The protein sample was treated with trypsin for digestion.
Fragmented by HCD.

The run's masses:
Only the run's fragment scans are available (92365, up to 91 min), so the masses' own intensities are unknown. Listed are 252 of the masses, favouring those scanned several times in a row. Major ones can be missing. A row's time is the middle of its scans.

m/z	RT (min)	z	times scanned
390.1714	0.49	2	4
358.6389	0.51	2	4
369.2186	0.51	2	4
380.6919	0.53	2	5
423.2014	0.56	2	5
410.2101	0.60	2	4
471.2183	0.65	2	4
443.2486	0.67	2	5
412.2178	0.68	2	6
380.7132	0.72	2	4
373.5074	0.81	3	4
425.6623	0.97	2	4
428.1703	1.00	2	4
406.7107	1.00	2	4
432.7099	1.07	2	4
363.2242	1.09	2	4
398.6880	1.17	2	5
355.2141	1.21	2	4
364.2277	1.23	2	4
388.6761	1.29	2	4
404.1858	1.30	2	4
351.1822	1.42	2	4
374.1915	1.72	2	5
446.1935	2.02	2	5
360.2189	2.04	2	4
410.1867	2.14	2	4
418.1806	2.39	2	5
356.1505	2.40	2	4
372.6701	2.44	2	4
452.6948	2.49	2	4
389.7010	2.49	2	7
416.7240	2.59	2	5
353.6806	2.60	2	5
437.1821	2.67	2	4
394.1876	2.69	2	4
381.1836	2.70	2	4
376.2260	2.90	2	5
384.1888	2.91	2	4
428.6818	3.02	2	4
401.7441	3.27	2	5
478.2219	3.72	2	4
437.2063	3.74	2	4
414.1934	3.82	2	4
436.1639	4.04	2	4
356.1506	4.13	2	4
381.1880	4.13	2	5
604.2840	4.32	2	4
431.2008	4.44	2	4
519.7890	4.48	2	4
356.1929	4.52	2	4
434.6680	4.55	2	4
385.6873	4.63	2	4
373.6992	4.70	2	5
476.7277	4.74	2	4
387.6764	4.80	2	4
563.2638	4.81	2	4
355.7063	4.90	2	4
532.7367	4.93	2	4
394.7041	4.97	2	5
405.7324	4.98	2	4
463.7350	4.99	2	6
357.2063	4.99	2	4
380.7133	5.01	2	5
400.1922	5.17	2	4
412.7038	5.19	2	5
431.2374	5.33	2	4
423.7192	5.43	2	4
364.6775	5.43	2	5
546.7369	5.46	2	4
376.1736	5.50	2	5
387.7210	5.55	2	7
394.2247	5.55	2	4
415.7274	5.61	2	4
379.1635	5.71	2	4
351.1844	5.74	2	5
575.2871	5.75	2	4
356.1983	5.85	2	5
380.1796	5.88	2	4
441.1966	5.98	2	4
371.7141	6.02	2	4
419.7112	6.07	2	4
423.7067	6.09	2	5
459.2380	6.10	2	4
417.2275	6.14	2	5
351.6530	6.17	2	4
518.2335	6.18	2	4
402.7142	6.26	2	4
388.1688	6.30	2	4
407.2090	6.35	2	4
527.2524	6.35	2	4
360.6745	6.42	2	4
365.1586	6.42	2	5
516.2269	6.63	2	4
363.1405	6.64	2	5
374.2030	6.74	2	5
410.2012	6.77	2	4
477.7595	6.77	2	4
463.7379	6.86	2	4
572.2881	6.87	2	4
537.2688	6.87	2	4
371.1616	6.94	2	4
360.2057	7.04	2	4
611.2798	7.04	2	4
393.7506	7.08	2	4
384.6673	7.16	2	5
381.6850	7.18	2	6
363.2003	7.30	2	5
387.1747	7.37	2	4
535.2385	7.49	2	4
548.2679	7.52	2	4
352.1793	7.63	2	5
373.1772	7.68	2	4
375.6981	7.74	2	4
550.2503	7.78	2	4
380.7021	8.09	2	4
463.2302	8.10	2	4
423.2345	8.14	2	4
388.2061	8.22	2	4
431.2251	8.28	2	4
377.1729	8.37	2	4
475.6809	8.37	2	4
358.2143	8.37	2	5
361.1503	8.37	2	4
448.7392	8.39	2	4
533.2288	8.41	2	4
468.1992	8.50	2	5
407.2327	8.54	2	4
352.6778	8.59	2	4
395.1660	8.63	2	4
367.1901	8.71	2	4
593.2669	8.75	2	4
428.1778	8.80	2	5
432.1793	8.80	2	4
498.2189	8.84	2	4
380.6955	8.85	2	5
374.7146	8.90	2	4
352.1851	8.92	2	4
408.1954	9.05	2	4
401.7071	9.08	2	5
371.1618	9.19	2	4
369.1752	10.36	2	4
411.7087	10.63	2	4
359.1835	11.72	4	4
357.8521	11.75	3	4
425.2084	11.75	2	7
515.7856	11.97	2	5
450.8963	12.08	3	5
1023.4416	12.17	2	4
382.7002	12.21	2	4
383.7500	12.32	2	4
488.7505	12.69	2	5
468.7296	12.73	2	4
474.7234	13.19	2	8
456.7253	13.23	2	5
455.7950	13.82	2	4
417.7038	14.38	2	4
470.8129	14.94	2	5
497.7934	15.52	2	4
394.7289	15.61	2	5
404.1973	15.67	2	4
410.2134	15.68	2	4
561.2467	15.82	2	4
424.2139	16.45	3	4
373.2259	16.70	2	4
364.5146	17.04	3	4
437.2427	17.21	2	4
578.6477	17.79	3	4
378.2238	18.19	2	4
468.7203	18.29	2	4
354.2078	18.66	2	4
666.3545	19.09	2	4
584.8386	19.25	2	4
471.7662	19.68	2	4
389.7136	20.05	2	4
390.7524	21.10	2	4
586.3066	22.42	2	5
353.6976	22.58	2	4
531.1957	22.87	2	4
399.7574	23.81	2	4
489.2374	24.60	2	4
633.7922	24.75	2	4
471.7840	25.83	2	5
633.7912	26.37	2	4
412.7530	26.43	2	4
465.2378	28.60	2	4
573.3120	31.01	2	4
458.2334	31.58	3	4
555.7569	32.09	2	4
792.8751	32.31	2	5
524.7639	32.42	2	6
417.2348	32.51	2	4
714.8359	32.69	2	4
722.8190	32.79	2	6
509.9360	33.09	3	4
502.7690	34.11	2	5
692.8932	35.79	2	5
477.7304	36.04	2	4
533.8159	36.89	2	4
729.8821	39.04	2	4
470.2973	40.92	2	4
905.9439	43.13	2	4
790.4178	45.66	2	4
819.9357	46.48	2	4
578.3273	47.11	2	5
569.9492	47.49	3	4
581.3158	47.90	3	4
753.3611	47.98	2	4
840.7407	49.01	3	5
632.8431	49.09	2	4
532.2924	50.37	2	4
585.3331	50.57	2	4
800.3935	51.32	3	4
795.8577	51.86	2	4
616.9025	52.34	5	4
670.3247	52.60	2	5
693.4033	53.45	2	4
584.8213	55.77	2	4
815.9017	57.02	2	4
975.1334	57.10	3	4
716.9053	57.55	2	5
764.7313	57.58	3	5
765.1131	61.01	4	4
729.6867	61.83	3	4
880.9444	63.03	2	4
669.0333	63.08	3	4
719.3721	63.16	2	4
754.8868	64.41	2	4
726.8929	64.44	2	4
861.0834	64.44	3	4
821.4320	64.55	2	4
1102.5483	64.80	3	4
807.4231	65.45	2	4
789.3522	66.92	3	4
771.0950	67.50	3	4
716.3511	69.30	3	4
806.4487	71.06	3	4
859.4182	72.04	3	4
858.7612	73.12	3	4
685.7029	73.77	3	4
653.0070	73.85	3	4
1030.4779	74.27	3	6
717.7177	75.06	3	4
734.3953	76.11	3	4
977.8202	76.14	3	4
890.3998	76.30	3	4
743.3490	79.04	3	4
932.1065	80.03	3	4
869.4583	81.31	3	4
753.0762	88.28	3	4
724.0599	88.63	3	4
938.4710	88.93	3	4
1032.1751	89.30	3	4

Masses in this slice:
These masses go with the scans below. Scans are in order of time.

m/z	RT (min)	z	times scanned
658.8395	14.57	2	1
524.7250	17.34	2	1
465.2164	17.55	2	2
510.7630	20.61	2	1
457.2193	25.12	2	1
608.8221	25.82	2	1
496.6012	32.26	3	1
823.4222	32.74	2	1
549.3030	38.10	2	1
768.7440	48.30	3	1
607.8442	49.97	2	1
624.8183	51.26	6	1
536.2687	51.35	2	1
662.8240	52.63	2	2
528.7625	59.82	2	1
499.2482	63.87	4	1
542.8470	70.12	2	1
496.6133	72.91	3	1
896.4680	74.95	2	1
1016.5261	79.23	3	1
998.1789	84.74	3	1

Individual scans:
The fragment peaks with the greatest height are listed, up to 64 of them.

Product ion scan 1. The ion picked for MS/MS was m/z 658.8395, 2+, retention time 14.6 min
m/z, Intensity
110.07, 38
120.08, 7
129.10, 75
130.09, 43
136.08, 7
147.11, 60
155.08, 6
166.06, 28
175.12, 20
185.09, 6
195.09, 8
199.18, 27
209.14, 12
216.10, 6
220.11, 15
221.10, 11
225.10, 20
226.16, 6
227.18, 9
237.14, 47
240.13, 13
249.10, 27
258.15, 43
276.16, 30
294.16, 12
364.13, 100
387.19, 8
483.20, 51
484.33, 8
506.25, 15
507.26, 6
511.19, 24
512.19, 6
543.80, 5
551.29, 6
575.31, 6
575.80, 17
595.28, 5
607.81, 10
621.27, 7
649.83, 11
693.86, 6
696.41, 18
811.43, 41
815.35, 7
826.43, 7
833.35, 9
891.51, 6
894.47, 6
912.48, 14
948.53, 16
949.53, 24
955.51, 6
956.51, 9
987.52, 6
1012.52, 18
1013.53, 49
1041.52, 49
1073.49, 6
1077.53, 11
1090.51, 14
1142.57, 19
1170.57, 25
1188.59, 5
Call: LITRPDDTEEK
Reliability: 0.99
Explained peaks:
m/z 129.10: y1-H2O
m/z 130.09: y1-NH3
m/z 147.11: y1
m/z 199.18: a2
m/z 227.18: b2
m/z 258.15: y2-H2O
m/z 276.16: y2
m/z 387.19: y3-H2O
m/z 484.33: b4
m/z 506.25: y4
m/z 621.27: y5
m/z 649.83: precursor-H2O²⁺
m/z 696.41: b6
m/z 811.43: b7
m/z 815.35: y7-H2O
m/z 833.35: y7
m/z 894.47: b8-H2O
m/z 912.48: b8
m/z 1013.53: a9
m/z 1041.52: b9
m/z 1090.51: y9
m/z 1142.57: a10
m/z 1170.57: b10

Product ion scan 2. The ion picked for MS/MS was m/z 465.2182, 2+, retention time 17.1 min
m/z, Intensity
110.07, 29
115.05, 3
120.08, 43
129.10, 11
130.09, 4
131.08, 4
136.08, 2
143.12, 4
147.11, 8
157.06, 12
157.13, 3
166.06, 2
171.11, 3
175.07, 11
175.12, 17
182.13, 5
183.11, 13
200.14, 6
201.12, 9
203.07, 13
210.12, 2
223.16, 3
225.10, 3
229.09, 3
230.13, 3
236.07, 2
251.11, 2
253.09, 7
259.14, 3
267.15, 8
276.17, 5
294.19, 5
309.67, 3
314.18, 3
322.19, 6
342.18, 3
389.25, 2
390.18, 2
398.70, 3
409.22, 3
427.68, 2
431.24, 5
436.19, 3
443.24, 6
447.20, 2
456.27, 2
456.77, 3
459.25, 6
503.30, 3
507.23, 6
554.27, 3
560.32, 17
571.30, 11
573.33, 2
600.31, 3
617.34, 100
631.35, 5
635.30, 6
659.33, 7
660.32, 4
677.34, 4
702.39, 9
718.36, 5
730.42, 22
Call: FFQANM(+15.99)R
Reliability: 0.95
Explained peaks:
m/z 120.08: imm F
m/z 175.12: y1
m/z 267.15: a2
m/z 436.19: y3
m/z 443.24: y4-CH4SO
m/z 507.23: y4
m/z 571.30: y5-CH4SO
m/z 635.30: y5
m/z 718.36: y6-CH4SO

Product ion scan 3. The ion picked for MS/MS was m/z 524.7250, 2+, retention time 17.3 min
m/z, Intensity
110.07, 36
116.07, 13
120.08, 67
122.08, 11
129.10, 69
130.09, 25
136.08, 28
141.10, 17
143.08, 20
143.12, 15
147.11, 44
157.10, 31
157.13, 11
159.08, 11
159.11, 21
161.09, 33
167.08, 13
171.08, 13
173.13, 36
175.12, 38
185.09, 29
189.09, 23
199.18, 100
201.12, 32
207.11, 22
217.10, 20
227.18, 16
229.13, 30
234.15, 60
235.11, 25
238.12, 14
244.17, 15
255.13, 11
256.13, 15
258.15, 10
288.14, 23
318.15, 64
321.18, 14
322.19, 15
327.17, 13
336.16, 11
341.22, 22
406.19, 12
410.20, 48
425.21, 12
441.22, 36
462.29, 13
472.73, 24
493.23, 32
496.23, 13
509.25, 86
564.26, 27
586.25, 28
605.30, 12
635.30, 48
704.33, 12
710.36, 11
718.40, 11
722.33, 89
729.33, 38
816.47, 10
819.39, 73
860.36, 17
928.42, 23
Call: TSMGGYMSSK
Reliability: 0.99
Explained peaks:
m/z 129.10: y1-H2O
m/z 130.09: y1-NH3
m/z 136.08: imm Y
m/z 147.11: y1
m/z 161.09: a2
m/z 171.08: b2-H2O
m/z 189.09: b2
m/z 234.15: y2
m/z 321.18: y3
m/z 729.33: y7
m/z 860.36: y8

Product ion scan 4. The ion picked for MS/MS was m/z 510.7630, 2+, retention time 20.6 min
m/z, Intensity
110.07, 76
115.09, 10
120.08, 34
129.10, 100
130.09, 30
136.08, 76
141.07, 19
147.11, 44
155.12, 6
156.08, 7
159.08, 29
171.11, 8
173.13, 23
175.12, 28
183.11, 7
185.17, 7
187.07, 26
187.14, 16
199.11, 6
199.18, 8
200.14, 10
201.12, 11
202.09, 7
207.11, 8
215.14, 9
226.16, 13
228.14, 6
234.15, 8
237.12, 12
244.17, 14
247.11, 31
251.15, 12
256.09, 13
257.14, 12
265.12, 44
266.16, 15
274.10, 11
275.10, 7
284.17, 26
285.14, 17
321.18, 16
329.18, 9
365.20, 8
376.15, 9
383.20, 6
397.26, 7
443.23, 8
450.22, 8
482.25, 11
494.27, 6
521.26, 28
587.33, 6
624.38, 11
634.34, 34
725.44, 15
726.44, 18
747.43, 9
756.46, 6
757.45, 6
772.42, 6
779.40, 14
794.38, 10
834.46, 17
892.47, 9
Call: GESLLAESSK
Reliability: 0.99
Explained peaks:
m/z 129.10: y1-H2O
m/z 130.09: y1-NH3
m/z 147.11: y1
m/z 159.08: a2
m/z 187.07: b2
m/z 234.15: y2
m/z 256.09: b3-H2O
m/z 274.10: b3
m/z 321.18: y3
m/z 450.22: y4
m/z 482.25: y9²⁺
m/z 521.26: y5
m/z 634.34: y6
m/z 747.43: y7
m/z 834.46: y8

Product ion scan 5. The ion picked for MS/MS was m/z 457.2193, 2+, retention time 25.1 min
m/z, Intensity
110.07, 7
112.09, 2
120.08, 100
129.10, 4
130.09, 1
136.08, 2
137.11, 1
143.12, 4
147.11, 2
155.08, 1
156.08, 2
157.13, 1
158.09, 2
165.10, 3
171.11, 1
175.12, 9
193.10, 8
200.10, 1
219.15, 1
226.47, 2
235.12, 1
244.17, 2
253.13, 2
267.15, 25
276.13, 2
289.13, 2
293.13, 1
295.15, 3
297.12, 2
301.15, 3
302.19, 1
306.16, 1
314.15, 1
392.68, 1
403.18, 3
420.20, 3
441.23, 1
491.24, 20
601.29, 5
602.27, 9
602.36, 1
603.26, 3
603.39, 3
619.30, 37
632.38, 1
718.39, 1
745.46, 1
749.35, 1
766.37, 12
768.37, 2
Against scan 2, this peptide measures about 16.00 Da lighter. The peaks in common include that scan's y1. Moved by the same mass: scan 2's y3 to 420.20, y4 to 491.24, y5 to 619.30.
Call: FFQANMR
Reliability: 0.99
Explained peaks:
m/z 112.09: imm R-NH3
m/z 120.08: imm F
m/z 158.09: y1-NH3
m/z 175.12: y1
m/z 200.10: QA internal
m/z 267.15: a2
m/z 276.13: FQ internal
m/z 289.13: y2-NH3
m/z 295.15: b2
m/z 306.16: y2
m/z 314.15: QAN internal
m/z 403.18: y3-NH3
m/z 420.20: y3
m/z 491.24: y4
m/z 602.27: y5-NH3
m/z 619.30: y5
m/z 766.37: y6

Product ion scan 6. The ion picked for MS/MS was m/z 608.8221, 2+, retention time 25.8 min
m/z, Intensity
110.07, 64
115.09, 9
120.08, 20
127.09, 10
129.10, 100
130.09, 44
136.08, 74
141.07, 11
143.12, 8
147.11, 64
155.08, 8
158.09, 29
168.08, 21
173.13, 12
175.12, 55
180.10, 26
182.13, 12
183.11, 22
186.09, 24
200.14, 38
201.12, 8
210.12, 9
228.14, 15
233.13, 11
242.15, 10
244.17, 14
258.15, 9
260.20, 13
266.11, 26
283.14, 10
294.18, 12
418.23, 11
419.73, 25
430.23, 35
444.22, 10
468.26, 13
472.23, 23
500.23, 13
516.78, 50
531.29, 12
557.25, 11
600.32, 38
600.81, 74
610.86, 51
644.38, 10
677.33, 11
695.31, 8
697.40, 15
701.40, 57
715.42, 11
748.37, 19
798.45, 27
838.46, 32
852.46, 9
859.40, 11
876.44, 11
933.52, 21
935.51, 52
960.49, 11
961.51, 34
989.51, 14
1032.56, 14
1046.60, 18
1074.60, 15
Call: QVLQAMQAAEK
Reliability: 0.99
Explained peaks:
m/z 129.10: y1-H2O
m/z 130.09: y1-NH3
m/z 147.11: y1
m/z 200.14: a2
m/z 210.12: b2-H2O
m/z 228.14: b2
m/z 258.15: y2-H2O
m/z 418.23: y4
m/z 677.33: y6
m/z 748.37: y7
m/z 859.40: y8-NH3
m/z 989.51: y9

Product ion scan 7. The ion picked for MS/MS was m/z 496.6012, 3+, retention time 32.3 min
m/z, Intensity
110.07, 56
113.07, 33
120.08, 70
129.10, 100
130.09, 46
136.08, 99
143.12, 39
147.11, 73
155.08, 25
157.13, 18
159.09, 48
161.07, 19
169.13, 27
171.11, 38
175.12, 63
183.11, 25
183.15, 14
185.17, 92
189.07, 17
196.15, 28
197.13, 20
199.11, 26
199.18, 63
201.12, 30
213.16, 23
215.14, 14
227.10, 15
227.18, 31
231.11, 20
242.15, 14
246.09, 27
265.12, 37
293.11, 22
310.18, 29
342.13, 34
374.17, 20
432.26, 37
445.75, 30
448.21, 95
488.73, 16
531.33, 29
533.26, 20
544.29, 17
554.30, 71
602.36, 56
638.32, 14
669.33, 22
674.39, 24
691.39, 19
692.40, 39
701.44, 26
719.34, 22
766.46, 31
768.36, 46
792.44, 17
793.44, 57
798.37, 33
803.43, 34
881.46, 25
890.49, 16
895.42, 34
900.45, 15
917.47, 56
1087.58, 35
Call: IVGMGLNEEELKR
Reliability: 0.99
Explained peaks:
m/z 175.12: y1
m/z 185.17: a2
m/z 213.16: b2
m/z 544.29: y9²⁺
m/z 638.32: y11²⁺
m/z 674.39: y5
m/z 803.43: y6
m/z 900.45: y7-NH3
m/z 917.47: y7
m/z 1087.58: y9

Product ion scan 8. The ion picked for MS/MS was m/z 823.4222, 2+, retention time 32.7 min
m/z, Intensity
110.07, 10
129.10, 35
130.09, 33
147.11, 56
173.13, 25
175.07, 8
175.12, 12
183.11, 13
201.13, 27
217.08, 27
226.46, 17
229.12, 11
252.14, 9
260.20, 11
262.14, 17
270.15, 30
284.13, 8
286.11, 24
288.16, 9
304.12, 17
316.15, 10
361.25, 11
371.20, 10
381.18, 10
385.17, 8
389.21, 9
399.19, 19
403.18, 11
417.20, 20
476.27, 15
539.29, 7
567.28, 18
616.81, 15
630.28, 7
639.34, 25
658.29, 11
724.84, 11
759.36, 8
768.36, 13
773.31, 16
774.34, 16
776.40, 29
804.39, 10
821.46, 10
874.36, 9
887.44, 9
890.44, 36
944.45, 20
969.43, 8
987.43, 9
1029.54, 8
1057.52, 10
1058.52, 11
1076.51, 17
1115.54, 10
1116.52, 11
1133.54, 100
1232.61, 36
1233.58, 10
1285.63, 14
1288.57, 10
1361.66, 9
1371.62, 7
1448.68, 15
Call: RSQTDADLGIVEVDK
Reliability: 0.99
Explained peaks:
m/z 129.10: y1-H2O
m/z 130.09: y1-NH3
m/z 147.11: y1
m/z 262.14: y2
m/z 774.34: b7
m/z 887.44: b8
m/z 944.45: b9
m/z 1029.54: a10
m/z 1057.52: b10
m/z 1058.52: b10 13C
m/z 1285.63: b12

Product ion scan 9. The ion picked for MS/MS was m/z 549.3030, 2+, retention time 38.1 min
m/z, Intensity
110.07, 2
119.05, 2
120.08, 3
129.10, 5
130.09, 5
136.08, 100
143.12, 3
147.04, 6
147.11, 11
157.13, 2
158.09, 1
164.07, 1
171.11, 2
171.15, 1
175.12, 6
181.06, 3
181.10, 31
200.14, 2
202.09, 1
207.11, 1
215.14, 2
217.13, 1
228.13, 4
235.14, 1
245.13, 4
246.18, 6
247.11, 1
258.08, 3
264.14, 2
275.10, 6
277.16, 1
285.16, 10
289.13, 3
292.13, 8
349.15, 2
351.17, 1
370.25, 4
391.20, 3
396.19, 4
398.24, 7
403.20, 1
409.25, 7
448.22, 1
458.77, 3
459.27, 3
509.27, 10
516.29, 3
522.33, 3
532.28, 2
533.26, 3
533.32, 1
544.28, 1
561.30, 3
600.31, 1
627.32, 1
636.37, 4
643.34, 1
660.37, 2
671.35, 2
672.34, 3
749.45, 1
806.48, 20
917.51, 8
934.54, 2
Call: YQGLNLYVK
Reliability: 0.99
Explained peaks:
m/z 129.10: y1-H2O
m/z 130.09: y1-NH3
m/z 136.08: imm Y
m/z 143.12: GL-CO internal
m/z 147.11: y1
m/z 171.11: GL internal
m/z 200.14: LN-CO internal
m/z 228.13: LN internal
m/z 246.18: y2
m/z 264.14: a2
m/z 275.10: b2-NH3
m/z 277.16: LY internal
m/z 285.16: GLN internal
m/z 292.13: b2
m/z 349.15: b3
m/z 391.20: NLY internal
m/z 398.24: GLNL internal
m/z 409.25: y3
m/z 522.33: y4
m/z 636.37: y5
m/z 671.35: b6-H2O
m/z 672.34: b6-NH3
m/z 749.45: y6
m/z 806.48: y7
m/z 917.51: y8-NH3
m/z 934.54: y8

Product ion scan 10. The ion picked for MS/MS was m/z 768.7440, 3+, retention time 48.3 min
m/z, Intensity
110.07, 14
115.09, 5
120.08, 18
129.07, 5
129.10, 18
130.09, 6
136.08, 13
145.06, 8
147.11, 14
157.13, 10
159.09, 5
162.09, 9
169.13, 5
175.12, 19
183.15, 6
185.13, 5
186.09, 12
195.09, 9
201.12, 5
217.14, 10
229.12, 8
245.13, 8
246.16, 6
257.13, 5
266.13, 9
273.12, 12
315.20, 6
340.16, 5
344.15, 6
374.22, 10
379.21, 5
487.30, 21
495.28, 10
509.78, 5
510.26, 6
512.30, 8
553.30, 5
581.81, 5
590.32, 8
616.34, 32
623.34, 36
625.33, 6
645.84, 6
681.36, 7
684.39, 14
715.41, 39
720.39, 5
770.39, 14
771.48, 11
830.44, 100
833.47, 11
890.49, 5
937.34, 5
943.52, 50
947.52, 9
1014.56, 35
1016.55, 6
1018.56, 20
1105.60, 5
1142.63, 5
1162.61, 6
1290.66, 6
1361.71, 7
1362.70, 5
Call: IMIHQPLGGASGQAIDVEIQAR
Reliability: 0.99
Explained peaks:
m/z 110.07: imm H
m/z 129.07: GA internal
m/z 145.06: SG internal
m/z 157.13: AI-CO internal
m/z 175.12: y1
m/z 185.13: AI internal
m/z 186.09: GQ internal
m/z 201.12: ID-CO internal
m/z 217.14: a2
m/z 229.12: ID internal
m/z 245.13: b2
m/z 246.16: y2
m/z 257.13: GQA internal
m/z 266.13: HQ internal
m/z 273.12: SGQ internal
m/z 344.15: DVE internal
m/z 374.22: y3
m/z 379.21: IHQ internal
m/z 487.30: y4
m/z 495.28: b4
m/z 509.78: b10²⁺
m/z 553.30: b11²⁺
m/z 581.81: b12²⁺
m/z 616.34: y5
m/z 623.34: b5
m/z 645.84: b13²⁺
m/z 681.36: b14²⁺
m/z 715.41: y6
m/z 720.39: b6
m/z 830.44: y7
m/z 833.47: b7
m/z 890.49: b8
m/z 943.52: y8
m/z 947.52: b9
m/z 1014.56: y9
m/z 1018.56: b10
m/z 1105.60: b11
m/z 1142.63: y10
m/z 1162.61: b12
m/z 1290.66: b13
m/z 1361.71: b14

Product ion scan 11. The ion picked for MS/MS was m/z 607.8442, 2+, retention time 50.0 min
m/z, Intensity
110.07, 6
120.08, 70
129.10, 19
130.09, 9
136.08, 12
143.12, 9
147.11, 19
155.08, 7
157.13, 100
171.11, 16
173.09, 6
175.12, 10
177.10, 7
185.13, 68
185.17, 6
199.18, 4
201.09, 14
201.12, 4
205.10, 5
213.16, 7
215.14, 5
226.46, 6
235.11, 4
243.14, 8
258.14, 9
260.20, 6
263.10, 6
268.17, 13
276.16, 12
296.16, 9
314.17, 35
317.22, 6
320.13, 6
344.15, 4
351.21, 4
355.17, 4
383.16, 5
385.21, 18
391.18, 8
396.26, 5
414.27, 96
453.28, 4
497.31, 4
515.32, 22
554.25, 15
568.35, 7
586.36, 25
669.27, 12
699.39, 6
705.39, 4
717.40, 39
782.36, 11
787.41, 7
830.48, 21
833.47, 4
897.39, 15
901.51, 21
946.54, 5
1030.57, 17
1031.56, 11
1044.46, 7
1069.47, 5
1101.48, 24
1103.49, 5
Call: ALEALMATPGLK
Reliability: 0.99
Explained peaks:
m/z 129.10: y1-H2O
m/z 130.09: y1-NH3
m/z 147.11: y1
m/z 155.08: PG internal
m/z 157.13: a2
m/z 173.09: AT internal
m/z 185.13: b2
m/z 201.09: EA internal
m/z 215.14: LE-CO internal
m/z 243.14: LE internal
m/z 260.20: y2
m/z 268.17: PGL internal
m/z 296.16: b3-H2O
m/z 314.17: b3
m/z 317.22: y3
m/z 385.21: b4
m/z 396.26: y4-H2O
m/z 414.27: y4
m/z 497.31: y5-H2O
m/z 515.32: y5
m/z 568.35: y6-H2O
m/z 586.36: y6
m/z 699.39: y7-H2O
m/z 717.40: y7
m/z 830.48: y8
m/z 901.51: y9
m/z 1030.57: y10
Another precursor seems to contribute: IGFDLDYDEK (2+, m/z 607.78): b2 171.11, y2 276.16, y3 391.18, y4 554.25, y5 669.27, y6 782.36, y7 897.39, y8 1044.46, y9 1101.48

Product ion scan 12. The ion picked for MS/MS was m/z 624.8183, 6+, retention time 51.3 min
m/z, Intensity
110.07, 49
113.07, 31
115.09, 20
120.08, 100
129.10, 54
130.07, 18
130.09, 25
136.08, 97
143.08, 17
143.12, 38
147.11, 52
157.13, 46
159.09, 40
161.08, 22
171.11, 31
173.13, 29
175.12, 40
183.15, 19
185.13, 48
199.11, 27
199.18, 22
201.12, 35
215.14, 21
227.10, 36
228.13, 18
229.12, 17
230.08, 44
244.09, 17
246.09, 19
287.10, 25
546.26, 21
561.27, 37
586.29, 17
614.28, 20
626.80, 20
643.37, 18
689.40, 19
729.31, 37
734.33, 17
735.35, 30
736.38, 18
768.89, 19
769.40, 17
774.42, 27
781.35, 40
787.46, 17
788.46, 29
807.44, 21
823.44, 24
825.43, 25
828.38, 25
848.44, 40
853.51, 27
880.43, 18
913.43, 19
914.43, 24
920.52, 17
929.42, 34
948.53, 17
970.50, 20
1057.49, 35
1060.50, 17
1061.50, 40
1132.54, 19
Call: VEYGDVAIAADPAGAHVISHAYPHTYGQPLAHFLR
Reliability: 0.60
Explained peaks:
m/z 110.07: imm H
m/z 120.08: imm F
m/z 136.08: imm Y
m/z 175.12: y1
m/z 201.12: a2
m/z 229.12: b2
m/z 643.37: y5
m/z 734.33: b7
m/z 736.38: y19³⁺
m/z 768.89: y13²⁺
m/z 848.44: y23³⁺
m/z 853.51: y7

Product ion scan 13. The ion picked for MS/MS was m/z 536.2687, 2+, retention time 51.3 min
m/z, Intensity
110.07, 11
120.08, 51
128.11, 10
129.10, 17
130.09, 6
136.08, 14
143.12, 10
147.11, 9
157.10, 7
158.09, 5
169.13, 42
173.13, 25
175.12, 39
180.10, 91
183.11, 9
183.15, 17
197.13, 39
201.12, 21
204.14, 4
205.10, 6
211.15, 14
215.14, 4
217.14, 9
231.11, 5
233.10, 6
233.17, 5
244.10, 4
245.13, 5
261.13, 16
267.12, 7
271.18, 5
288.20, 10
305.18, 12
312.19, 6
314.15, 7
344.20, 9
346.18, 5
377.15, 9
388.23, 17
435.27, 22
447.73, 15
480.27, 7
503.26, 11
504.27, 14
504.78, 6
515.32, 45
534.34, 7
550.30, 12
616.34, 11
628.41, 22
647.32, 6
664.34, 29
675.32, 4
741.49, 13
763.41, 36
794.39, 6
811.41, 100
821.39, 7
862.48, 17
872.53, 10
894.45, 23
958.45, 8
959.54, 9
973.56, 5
Call: LM(+15.99)FNDFIR
Reliability: 0.99
Explained peaks:
m/z 120.08: imm F
m/z 158.09: y1-NH3
m/z 175.12: y1
m/z 197.13: b2-CH4SO
m/z 261.13: b2
m/z 271.18: y2-NH3
m/z 288.20: y2
m/z 344.20: b3-CH4SO
m/z 377.15: FND internal
m/z 435.27: y3
m/z 504.27: precursor-CH4SO²⁺
m/z 550.30: y4
m/z 647.32: y5-NH3
m/z 664.34: y5
m/z 794.39: y6-NH3
m/z 811.41: y6
m/z 894.45: y7-CH4SO
m/z 958.45: y7

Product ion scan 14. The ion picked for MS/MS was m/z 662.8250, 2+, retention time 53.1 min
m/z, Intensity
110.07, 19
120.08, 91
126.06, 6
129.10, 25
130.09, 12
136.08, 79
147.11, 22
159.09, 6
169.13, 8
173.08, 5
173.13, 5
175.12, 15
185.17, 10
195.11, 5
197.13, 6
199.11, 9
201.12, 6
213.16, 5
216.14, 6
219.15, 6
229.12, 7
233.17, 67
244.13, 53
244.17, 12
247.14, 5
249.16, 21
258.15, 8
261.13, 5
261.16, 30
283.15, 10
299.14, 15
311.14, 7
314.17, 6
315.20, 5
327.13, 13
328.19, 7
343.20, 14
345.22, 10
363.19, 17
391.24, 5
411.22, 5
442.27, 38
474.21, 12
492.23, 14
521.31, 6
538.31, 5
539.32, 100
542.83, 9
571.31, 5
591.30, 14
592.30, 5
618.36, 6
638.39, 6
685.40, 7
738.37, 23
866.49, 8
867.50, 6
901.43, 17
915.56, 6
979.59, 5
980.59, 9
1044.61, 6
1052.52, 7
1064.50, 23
Call: LFYYFVESEK
Reliability: 0.99
Explained peaks:
m/z 120.08: imm F
m/z 129.10: y1-H2O
m/z 130.09: y1-NH3
m/z 136.08: imm Y
m/z 147.11: y1
m/z 201.12: VE-CO internal
m/z 219.15: FV-CO internal
m/z 229.12: VE internal
m/z 233.17: a2
m/z 247.14: FV internal
m/z 258.15: y2-H2O
m/z 261.16: b2
m/z 283.15: FY-CO internal
m/z 299.14: YY-CO internal
m/z 311.14: FY internal
m/z 327.13: YY internal
m/z 363.19: y3
m/z 492.23: y4
m/z 591.30: y5
m/z 738.37: y6
m/z 901.43: y7
m/z 1064.50: y8
Another precursor seems to contribute: SGVVLDLVPPPTK (2+, m/z 661.39): b3 244.13, b4 343.20, y3 345.22, y4 442.27, y5 539.32, b6 571.31, y6 638.39, y9 979.59

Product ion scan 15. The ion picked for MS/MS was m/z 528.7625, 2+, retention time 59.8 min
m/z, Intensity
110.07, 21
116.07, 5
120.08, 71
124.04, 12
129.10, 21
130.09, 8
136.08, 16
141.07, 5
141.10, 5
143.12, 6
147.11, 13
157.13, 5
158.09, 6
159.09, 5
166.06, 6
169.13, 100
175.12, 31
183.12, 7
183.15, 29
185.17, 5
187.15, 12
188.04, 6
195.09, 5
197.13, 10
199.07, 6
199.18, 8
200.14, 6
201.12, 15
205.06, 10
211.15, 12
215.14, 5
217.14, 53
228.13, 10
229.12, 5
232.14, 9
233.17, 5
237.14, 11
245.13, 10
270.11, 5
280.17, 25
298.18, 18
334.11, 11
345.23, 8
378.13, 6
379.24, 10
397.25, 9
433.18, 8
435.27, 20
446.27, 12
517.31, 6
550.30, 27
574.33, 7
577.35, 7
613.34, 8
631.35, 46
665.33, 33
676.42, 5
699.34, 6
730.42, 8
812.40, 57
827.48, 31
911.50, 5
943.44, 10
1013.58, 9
Against scan 13, this peptide measures about 15.01 Da lighter. The peaks in common include scan 13's y1, y3 and y4. Moved by the same mass: scan 13's y7 to 943.44.
Call: LMFN(+0.98)DFIR
Reliability: 0.99
Explained peaks:
m/z 120.08: imm F
m/z 158.09: y1-NH3
m/z 175.12: y1
m/z 217.14: a2
m/z 245.13: b2
m/z 378.13: FN(+0.98)D internal
m/z 435.27: y3
m/z 550.30: y4
m/z 665.33: y5
m/z 812.40: y6
m/z 943.44: y7

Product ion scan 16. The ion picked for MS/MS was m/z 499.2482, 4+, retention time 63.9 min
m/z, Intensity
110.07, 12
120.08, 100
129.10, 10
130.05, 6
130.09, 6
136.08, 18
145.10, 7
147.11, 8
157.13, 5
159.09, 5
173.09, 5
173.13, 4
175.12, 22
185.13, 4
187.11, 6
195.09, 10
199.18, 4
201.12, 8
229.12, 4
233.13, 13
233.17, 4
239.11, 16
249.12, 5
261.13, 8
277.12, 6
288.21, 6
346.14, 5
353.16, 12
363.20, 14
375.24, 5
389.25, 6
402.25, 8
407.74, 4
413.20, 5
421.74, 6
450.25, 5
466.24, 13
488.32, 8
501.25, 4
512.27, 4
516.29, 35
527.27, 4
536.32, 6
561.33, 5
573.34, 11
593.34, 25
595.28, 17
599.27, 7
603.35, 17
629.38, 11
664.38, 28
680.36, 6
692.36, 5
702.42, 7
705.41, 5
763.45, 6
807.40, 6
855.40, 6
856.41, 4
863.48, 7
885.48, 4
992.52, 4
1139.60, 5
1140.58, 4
Call: THNLEPYFESFINNLR
Reliability: 0.99
Explained peaks:
m/z 110.07: imm H
m/z 120.08: imm F
m/z 136.08: imm Y
m/z 175.12: y1
m/z 233.13: PY-CO internal
m/z 239.11: b2
m/z 249.12: FE-CO internal
m/z 261.13: PY internal
m/z 277.12: FE internal
m/z 288.21: y2
m/z 353.16: b3
m/z 402.25: y3
m/z 466.24: b4
m/z 516.29: y4
m/z 595.28: b5
m/z 629.38: y5
m/z 855.40: b7
m/z 863.48: y7
m/z 992.52: y8
m/z 1139.60: y9

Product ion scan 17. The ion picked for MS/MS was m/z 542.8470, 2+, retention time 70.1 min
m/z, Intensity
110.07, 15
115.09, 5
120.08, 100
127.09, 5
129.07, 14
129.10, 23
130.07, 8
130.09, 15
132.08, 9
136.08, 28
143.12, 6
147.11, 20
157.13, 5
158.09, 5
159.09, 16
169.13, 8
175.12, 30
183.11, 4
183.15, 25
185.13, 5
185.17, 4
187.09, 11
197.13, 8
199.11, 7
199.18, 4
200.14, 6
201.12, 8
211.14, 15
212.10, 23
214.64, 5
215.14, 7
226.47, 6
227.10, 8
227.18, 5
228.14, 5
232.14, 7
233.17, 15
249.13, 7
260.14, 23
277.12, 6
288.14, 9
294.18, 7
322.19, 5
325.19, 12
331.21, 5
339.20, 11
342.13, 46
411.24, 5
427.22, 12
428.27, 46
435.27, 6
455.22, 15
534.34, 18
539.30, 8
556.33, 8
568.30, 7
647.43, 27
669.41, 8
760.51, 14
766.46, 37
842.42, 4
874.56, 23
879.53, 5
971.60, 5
Call: LPNILVIFR
Reliability: 0.99
Explained peaks:
m/z 120.08: imm F
m/z 158.09: y1-NH3
m/z 175.12: y1
m/z 183.15: a2
m/z 211.14: b2
m/z 322.19: y2
m/z 325.19: b3
m/z 435.27: y3
m/z 534.34: y4
m/z 647.43: y5
m/z 760.51: y6
m/z 874.56: y7
m/z 971.60: y8

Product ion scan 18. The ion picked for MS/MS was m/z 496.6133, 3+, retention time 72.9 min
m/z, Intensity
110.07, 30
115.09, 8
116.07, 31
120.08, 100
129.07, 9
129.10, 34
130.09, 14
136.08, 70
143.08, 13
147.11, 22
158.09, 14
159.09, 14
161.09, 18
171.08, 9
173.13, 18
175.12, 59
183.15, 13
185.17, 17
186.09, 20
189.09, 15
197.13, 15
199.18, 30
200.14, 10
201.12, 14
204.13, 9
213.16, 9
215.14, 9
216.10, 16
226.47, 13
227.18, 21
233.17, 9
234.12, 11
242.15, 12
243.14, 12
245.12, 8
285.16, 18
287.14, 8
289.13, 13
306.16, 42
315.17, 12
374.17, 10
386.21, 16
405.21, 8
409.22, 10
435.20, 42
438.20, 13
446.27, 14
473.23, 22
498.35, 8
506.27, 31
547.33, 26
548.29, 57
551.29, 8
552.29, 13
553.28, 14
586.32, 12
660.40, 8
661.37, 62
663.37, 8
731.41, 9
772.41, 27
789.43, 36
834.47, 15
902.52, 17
Call: STGQVLLQLLEMR
Reliability: 0.99
Explained peaks:
m/z 158.09: y1-NH3
m/z 161.09: a2
m/z 171.08: b2-H2O
m/z 175.12: y1
m/z 189.09: b2
m/z 285.16: GQV internal
m/z 287.14: TGQ internal
m/z 289.13: y2-NH3
m/z 306.16: y2
m/z 374.17: b4
m/z 386.21: y6-H2O²⁺
m/z 435.20: y3
m/z 473.23: b5
m/z 548.29: y4
m/z 586.32: b6
m/z 661.37: y5
m/z 772.41: y6-NH3
m/z 789.43: y6
m/z 902.52: y7

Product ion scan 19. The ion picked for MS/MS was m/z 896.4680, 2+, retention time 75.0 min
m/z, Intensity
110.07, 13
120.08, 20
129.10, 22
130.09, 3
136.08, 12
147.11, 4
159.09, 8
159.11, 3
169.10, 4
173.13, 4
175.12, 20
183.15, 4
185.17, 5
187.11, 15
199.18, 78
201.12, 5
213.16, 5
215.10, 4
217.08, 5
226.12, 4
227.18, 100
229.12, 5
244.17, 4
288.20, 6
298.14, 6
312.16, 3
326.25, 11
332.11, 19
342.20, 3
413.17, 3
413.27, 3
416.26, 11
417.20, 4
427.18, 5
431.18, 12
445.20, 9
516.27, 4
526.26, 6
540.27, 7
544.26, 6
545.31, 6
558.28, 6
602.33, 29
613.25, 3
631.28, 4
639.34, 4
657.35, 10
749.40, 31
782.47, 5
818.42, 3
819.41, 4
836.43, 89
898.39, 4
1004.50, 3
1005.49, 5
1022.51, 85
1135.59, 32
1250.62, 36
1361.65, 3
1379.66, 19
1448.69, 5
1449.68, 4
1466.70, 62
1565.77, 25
Call: LLVSEDLWSFGEQLR
Reliability: 0.99
Explained peaks:
m/z 120.08: imm F
m/z 159.09: imm W
m/z 159.11: VS-CO internal
m/z 169.10: VS-H2O internal
m/z 175.12: y1
m/z 185.17: LV-CO internal
m/z 187.11: VS internal
m/z 199.18: a2
m/z 201.12: DL-CO internal
m/z 213.16: LV internal
m/z 227.18: b2
m/z 229.12: DL internal
m/z 288.20: y2
m/z 326.25: b3
m/z 332.11: SED internal
m/z 413.27: b4
m/z 416.26: y3
m/z 431.18: VSED internal
m/z 445.20: SEDL internal
m/z 602.33: y5
m/z 639.34: b6-H2O
m/z 657.35: b6
m/z 749.40: y6
m/z 818.42: y7-H2O
m/z 819.41: y7-NH3
m/z 836.43: y7
m/z 1004.50: y8-H2O
m/z 1005.49: y8-NH3
m/z 1022.51: y8
m/z 1135.59: y9
m/z 1250.62: y10
m/z 1361.65: y11-H2O
m/z 1379.66: y11
m/z 1448.69: y12-H2O
m/z 1449.68: y12-NH3
m/z 1466.70: y12
m/z 1565.77: y13

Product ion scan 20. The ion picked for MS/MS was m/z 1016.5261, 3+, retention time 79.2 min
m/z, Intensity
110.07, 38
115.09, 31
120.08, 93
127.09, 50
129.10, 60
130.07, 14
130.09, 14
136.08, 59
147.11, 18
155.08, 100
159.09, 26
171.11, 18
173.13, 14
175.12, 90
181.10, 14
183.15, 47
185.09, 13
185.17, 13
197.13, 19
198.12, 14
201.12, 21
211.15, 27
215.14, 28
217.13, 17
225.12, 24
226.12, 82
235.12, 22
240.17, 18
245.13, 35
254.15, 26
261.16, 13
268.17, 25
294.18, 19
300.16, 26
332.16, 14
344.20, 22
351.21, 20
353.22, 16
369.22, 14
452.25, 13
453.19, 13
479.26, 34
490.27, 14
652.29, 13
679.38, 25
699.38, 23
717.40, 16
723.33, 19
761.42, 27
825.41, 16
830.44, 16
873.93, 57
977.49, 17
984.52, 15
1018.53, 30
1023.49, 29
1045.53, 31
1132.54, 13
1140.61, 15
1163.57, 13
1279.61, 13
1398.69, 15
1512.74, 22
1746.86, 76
Call: GPITTFIVEPFVPHNEEFYLNIVSER
Reliability: 0.90
Explained peaks:
m/z 110.07: imm H
m/z 120.08: imm F
m/z 127.09: a2
m/z 136.08: imm Y
m/z 155.08: b2
m/z 175.12: y1
m/z 183.15: PI-CO internal
m/z 197.13: VP internal
m/z 211.15: PI internal
m/z 215.14: IT internal
m/z 217.13: PF-CO internal
m/z 235.12: PH internal
m/z 240.17: a3
m/z 245.13: PF internal
m/z 261.16: FI internal
m/z 268.17: b3
m/z 344.20: PFV internal
m/z 351.21: b4-H2O
m/z 369.22: b4
m/z 452.25: b5-H2O
m/z 490.27: y4
m/z 699.38: y6-H2O
m/z 717.40: y6
m/z 825.41: y13²⁺
m/z 873.93: y14²⁺
m/z 1045.53: y17²⁺
m/z 1140.61: y9
m/z 1398.69: y11
m/z 1512.74: y12
m/z 1746.86: y14

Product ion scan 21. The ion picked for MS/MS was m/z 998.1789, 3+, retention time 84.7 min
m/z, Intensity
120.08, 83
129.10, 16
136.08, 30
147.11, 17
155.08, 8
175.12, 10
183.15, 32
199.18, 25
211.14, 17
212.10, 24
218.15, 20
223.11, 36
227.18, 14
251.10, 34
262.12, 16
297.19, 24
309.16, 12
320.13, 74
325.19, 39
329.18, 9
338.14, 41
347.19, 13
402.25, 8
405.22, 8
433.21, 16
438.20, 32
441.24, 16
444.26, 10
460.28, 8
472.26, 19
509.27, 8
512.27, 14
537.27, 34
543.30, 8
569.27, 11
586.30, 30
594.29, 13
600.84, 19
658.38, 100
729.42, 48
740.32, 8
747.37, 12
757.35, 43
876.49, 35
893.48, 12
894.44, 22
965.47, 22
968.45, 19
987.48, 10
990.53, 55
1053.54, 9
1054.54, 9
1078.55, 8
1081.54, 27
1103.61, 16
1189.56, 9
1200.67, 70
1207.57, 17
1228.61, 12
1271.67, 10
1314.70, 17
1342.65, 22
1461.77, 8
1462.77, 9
Call: SYSLPPNEVGYPGGIFNPLNFAPTLEAK
Reliability: 0.99
Explained peaks:
m/z 120.08: imm F
m/z 129.10: y1-H2O
m/z 136.08: imm Y
m/z 147.11: y1
m/z 155.08: PG internal
m/z 183.15: LP-CO internal
m/z 211.14: LP internal
m/z 212.10: PN internal
m/z 218.15: y2
m/z 223.11: a2
m/z 251.10: b2
m/z 262.12: FN internal
m/z 309.16: PPN internal
m/z 320.13: b3-H2O
m/z 325.19: NPL internal
m/z 329.18: y3-H2O
m/z 338.14: b3
m/z 347.19: y3
m/z 433.21: b4-H2O
m/z 438.20: PPNE internal
m/z 441.24: PTLE internal
m/z 460.28: y4
m/z 472.26: IFNP internal
m/z 512.27: PTLEA internal
m/z 537.27: PPNEV internal
m/z 543.30: PLNFA internal
m/z 586.30: PGGIFN internal
m/z 594.29: PPNEVG internal
m/z 600.84: y11²⁺
m/z 658.38: y6
m/z 729.42: y7
m/z 876.49: y8
m/z 893.48: y17²⁺
m/z 987.48: b9
m/z 990.53: y9
m/z 1103.61: y10
m/z 1189.56: b11-H2O
m/z 1200.67: y11
m/z 1207.57: b11
m/z 1271.67: y24²⁺
m/z 1314.70: y12
m/z 1461.77: y13
m/z 1462.77: y13 13C

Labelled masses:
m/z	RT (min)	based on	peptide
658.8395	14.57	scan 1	LITRPDDTEEK
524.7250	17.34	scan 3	TSMGGYMSSK
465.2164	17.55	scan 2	FFQANM(+15.99)R
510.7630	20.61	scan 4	GESLLAESSK
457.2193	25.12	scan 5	FFQANMR
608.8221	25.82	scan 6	QVLQAMQAAEK
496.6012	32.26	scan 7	IVGMGLNEEELKR
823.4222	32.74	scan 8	RSQTDADLGIVEVDK
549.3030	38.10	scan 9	YQGLNLYVK
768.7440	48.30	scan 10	IMIHQPLGGASGQAIDVEIQAR
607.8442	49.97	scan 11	ALEALMATPGLK
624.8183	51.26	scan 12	VEYGDVAIAADPAGAHVISHAYPHTYGQPLAHFLR (uncertain)
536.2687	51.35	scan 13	LM(+15.99)FNDFIR
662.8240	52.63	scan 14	LFYYFVESEK
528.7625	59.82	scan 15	LMFN(+0.98)DFIR
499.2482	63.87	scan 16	THNLEPYFESFINNLR
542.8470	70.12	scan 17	LPNILVIFR
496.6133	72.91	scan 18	STGQVLLQLLEMR
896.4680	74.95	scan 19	LLVSEDLWSFGEQLR
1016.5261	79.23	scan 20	GPITTFIVEPFVPHNEEFYLNIVSER
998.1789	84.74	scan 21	SYSLPPNEVGYPGGIFNPLNFAPTLEAK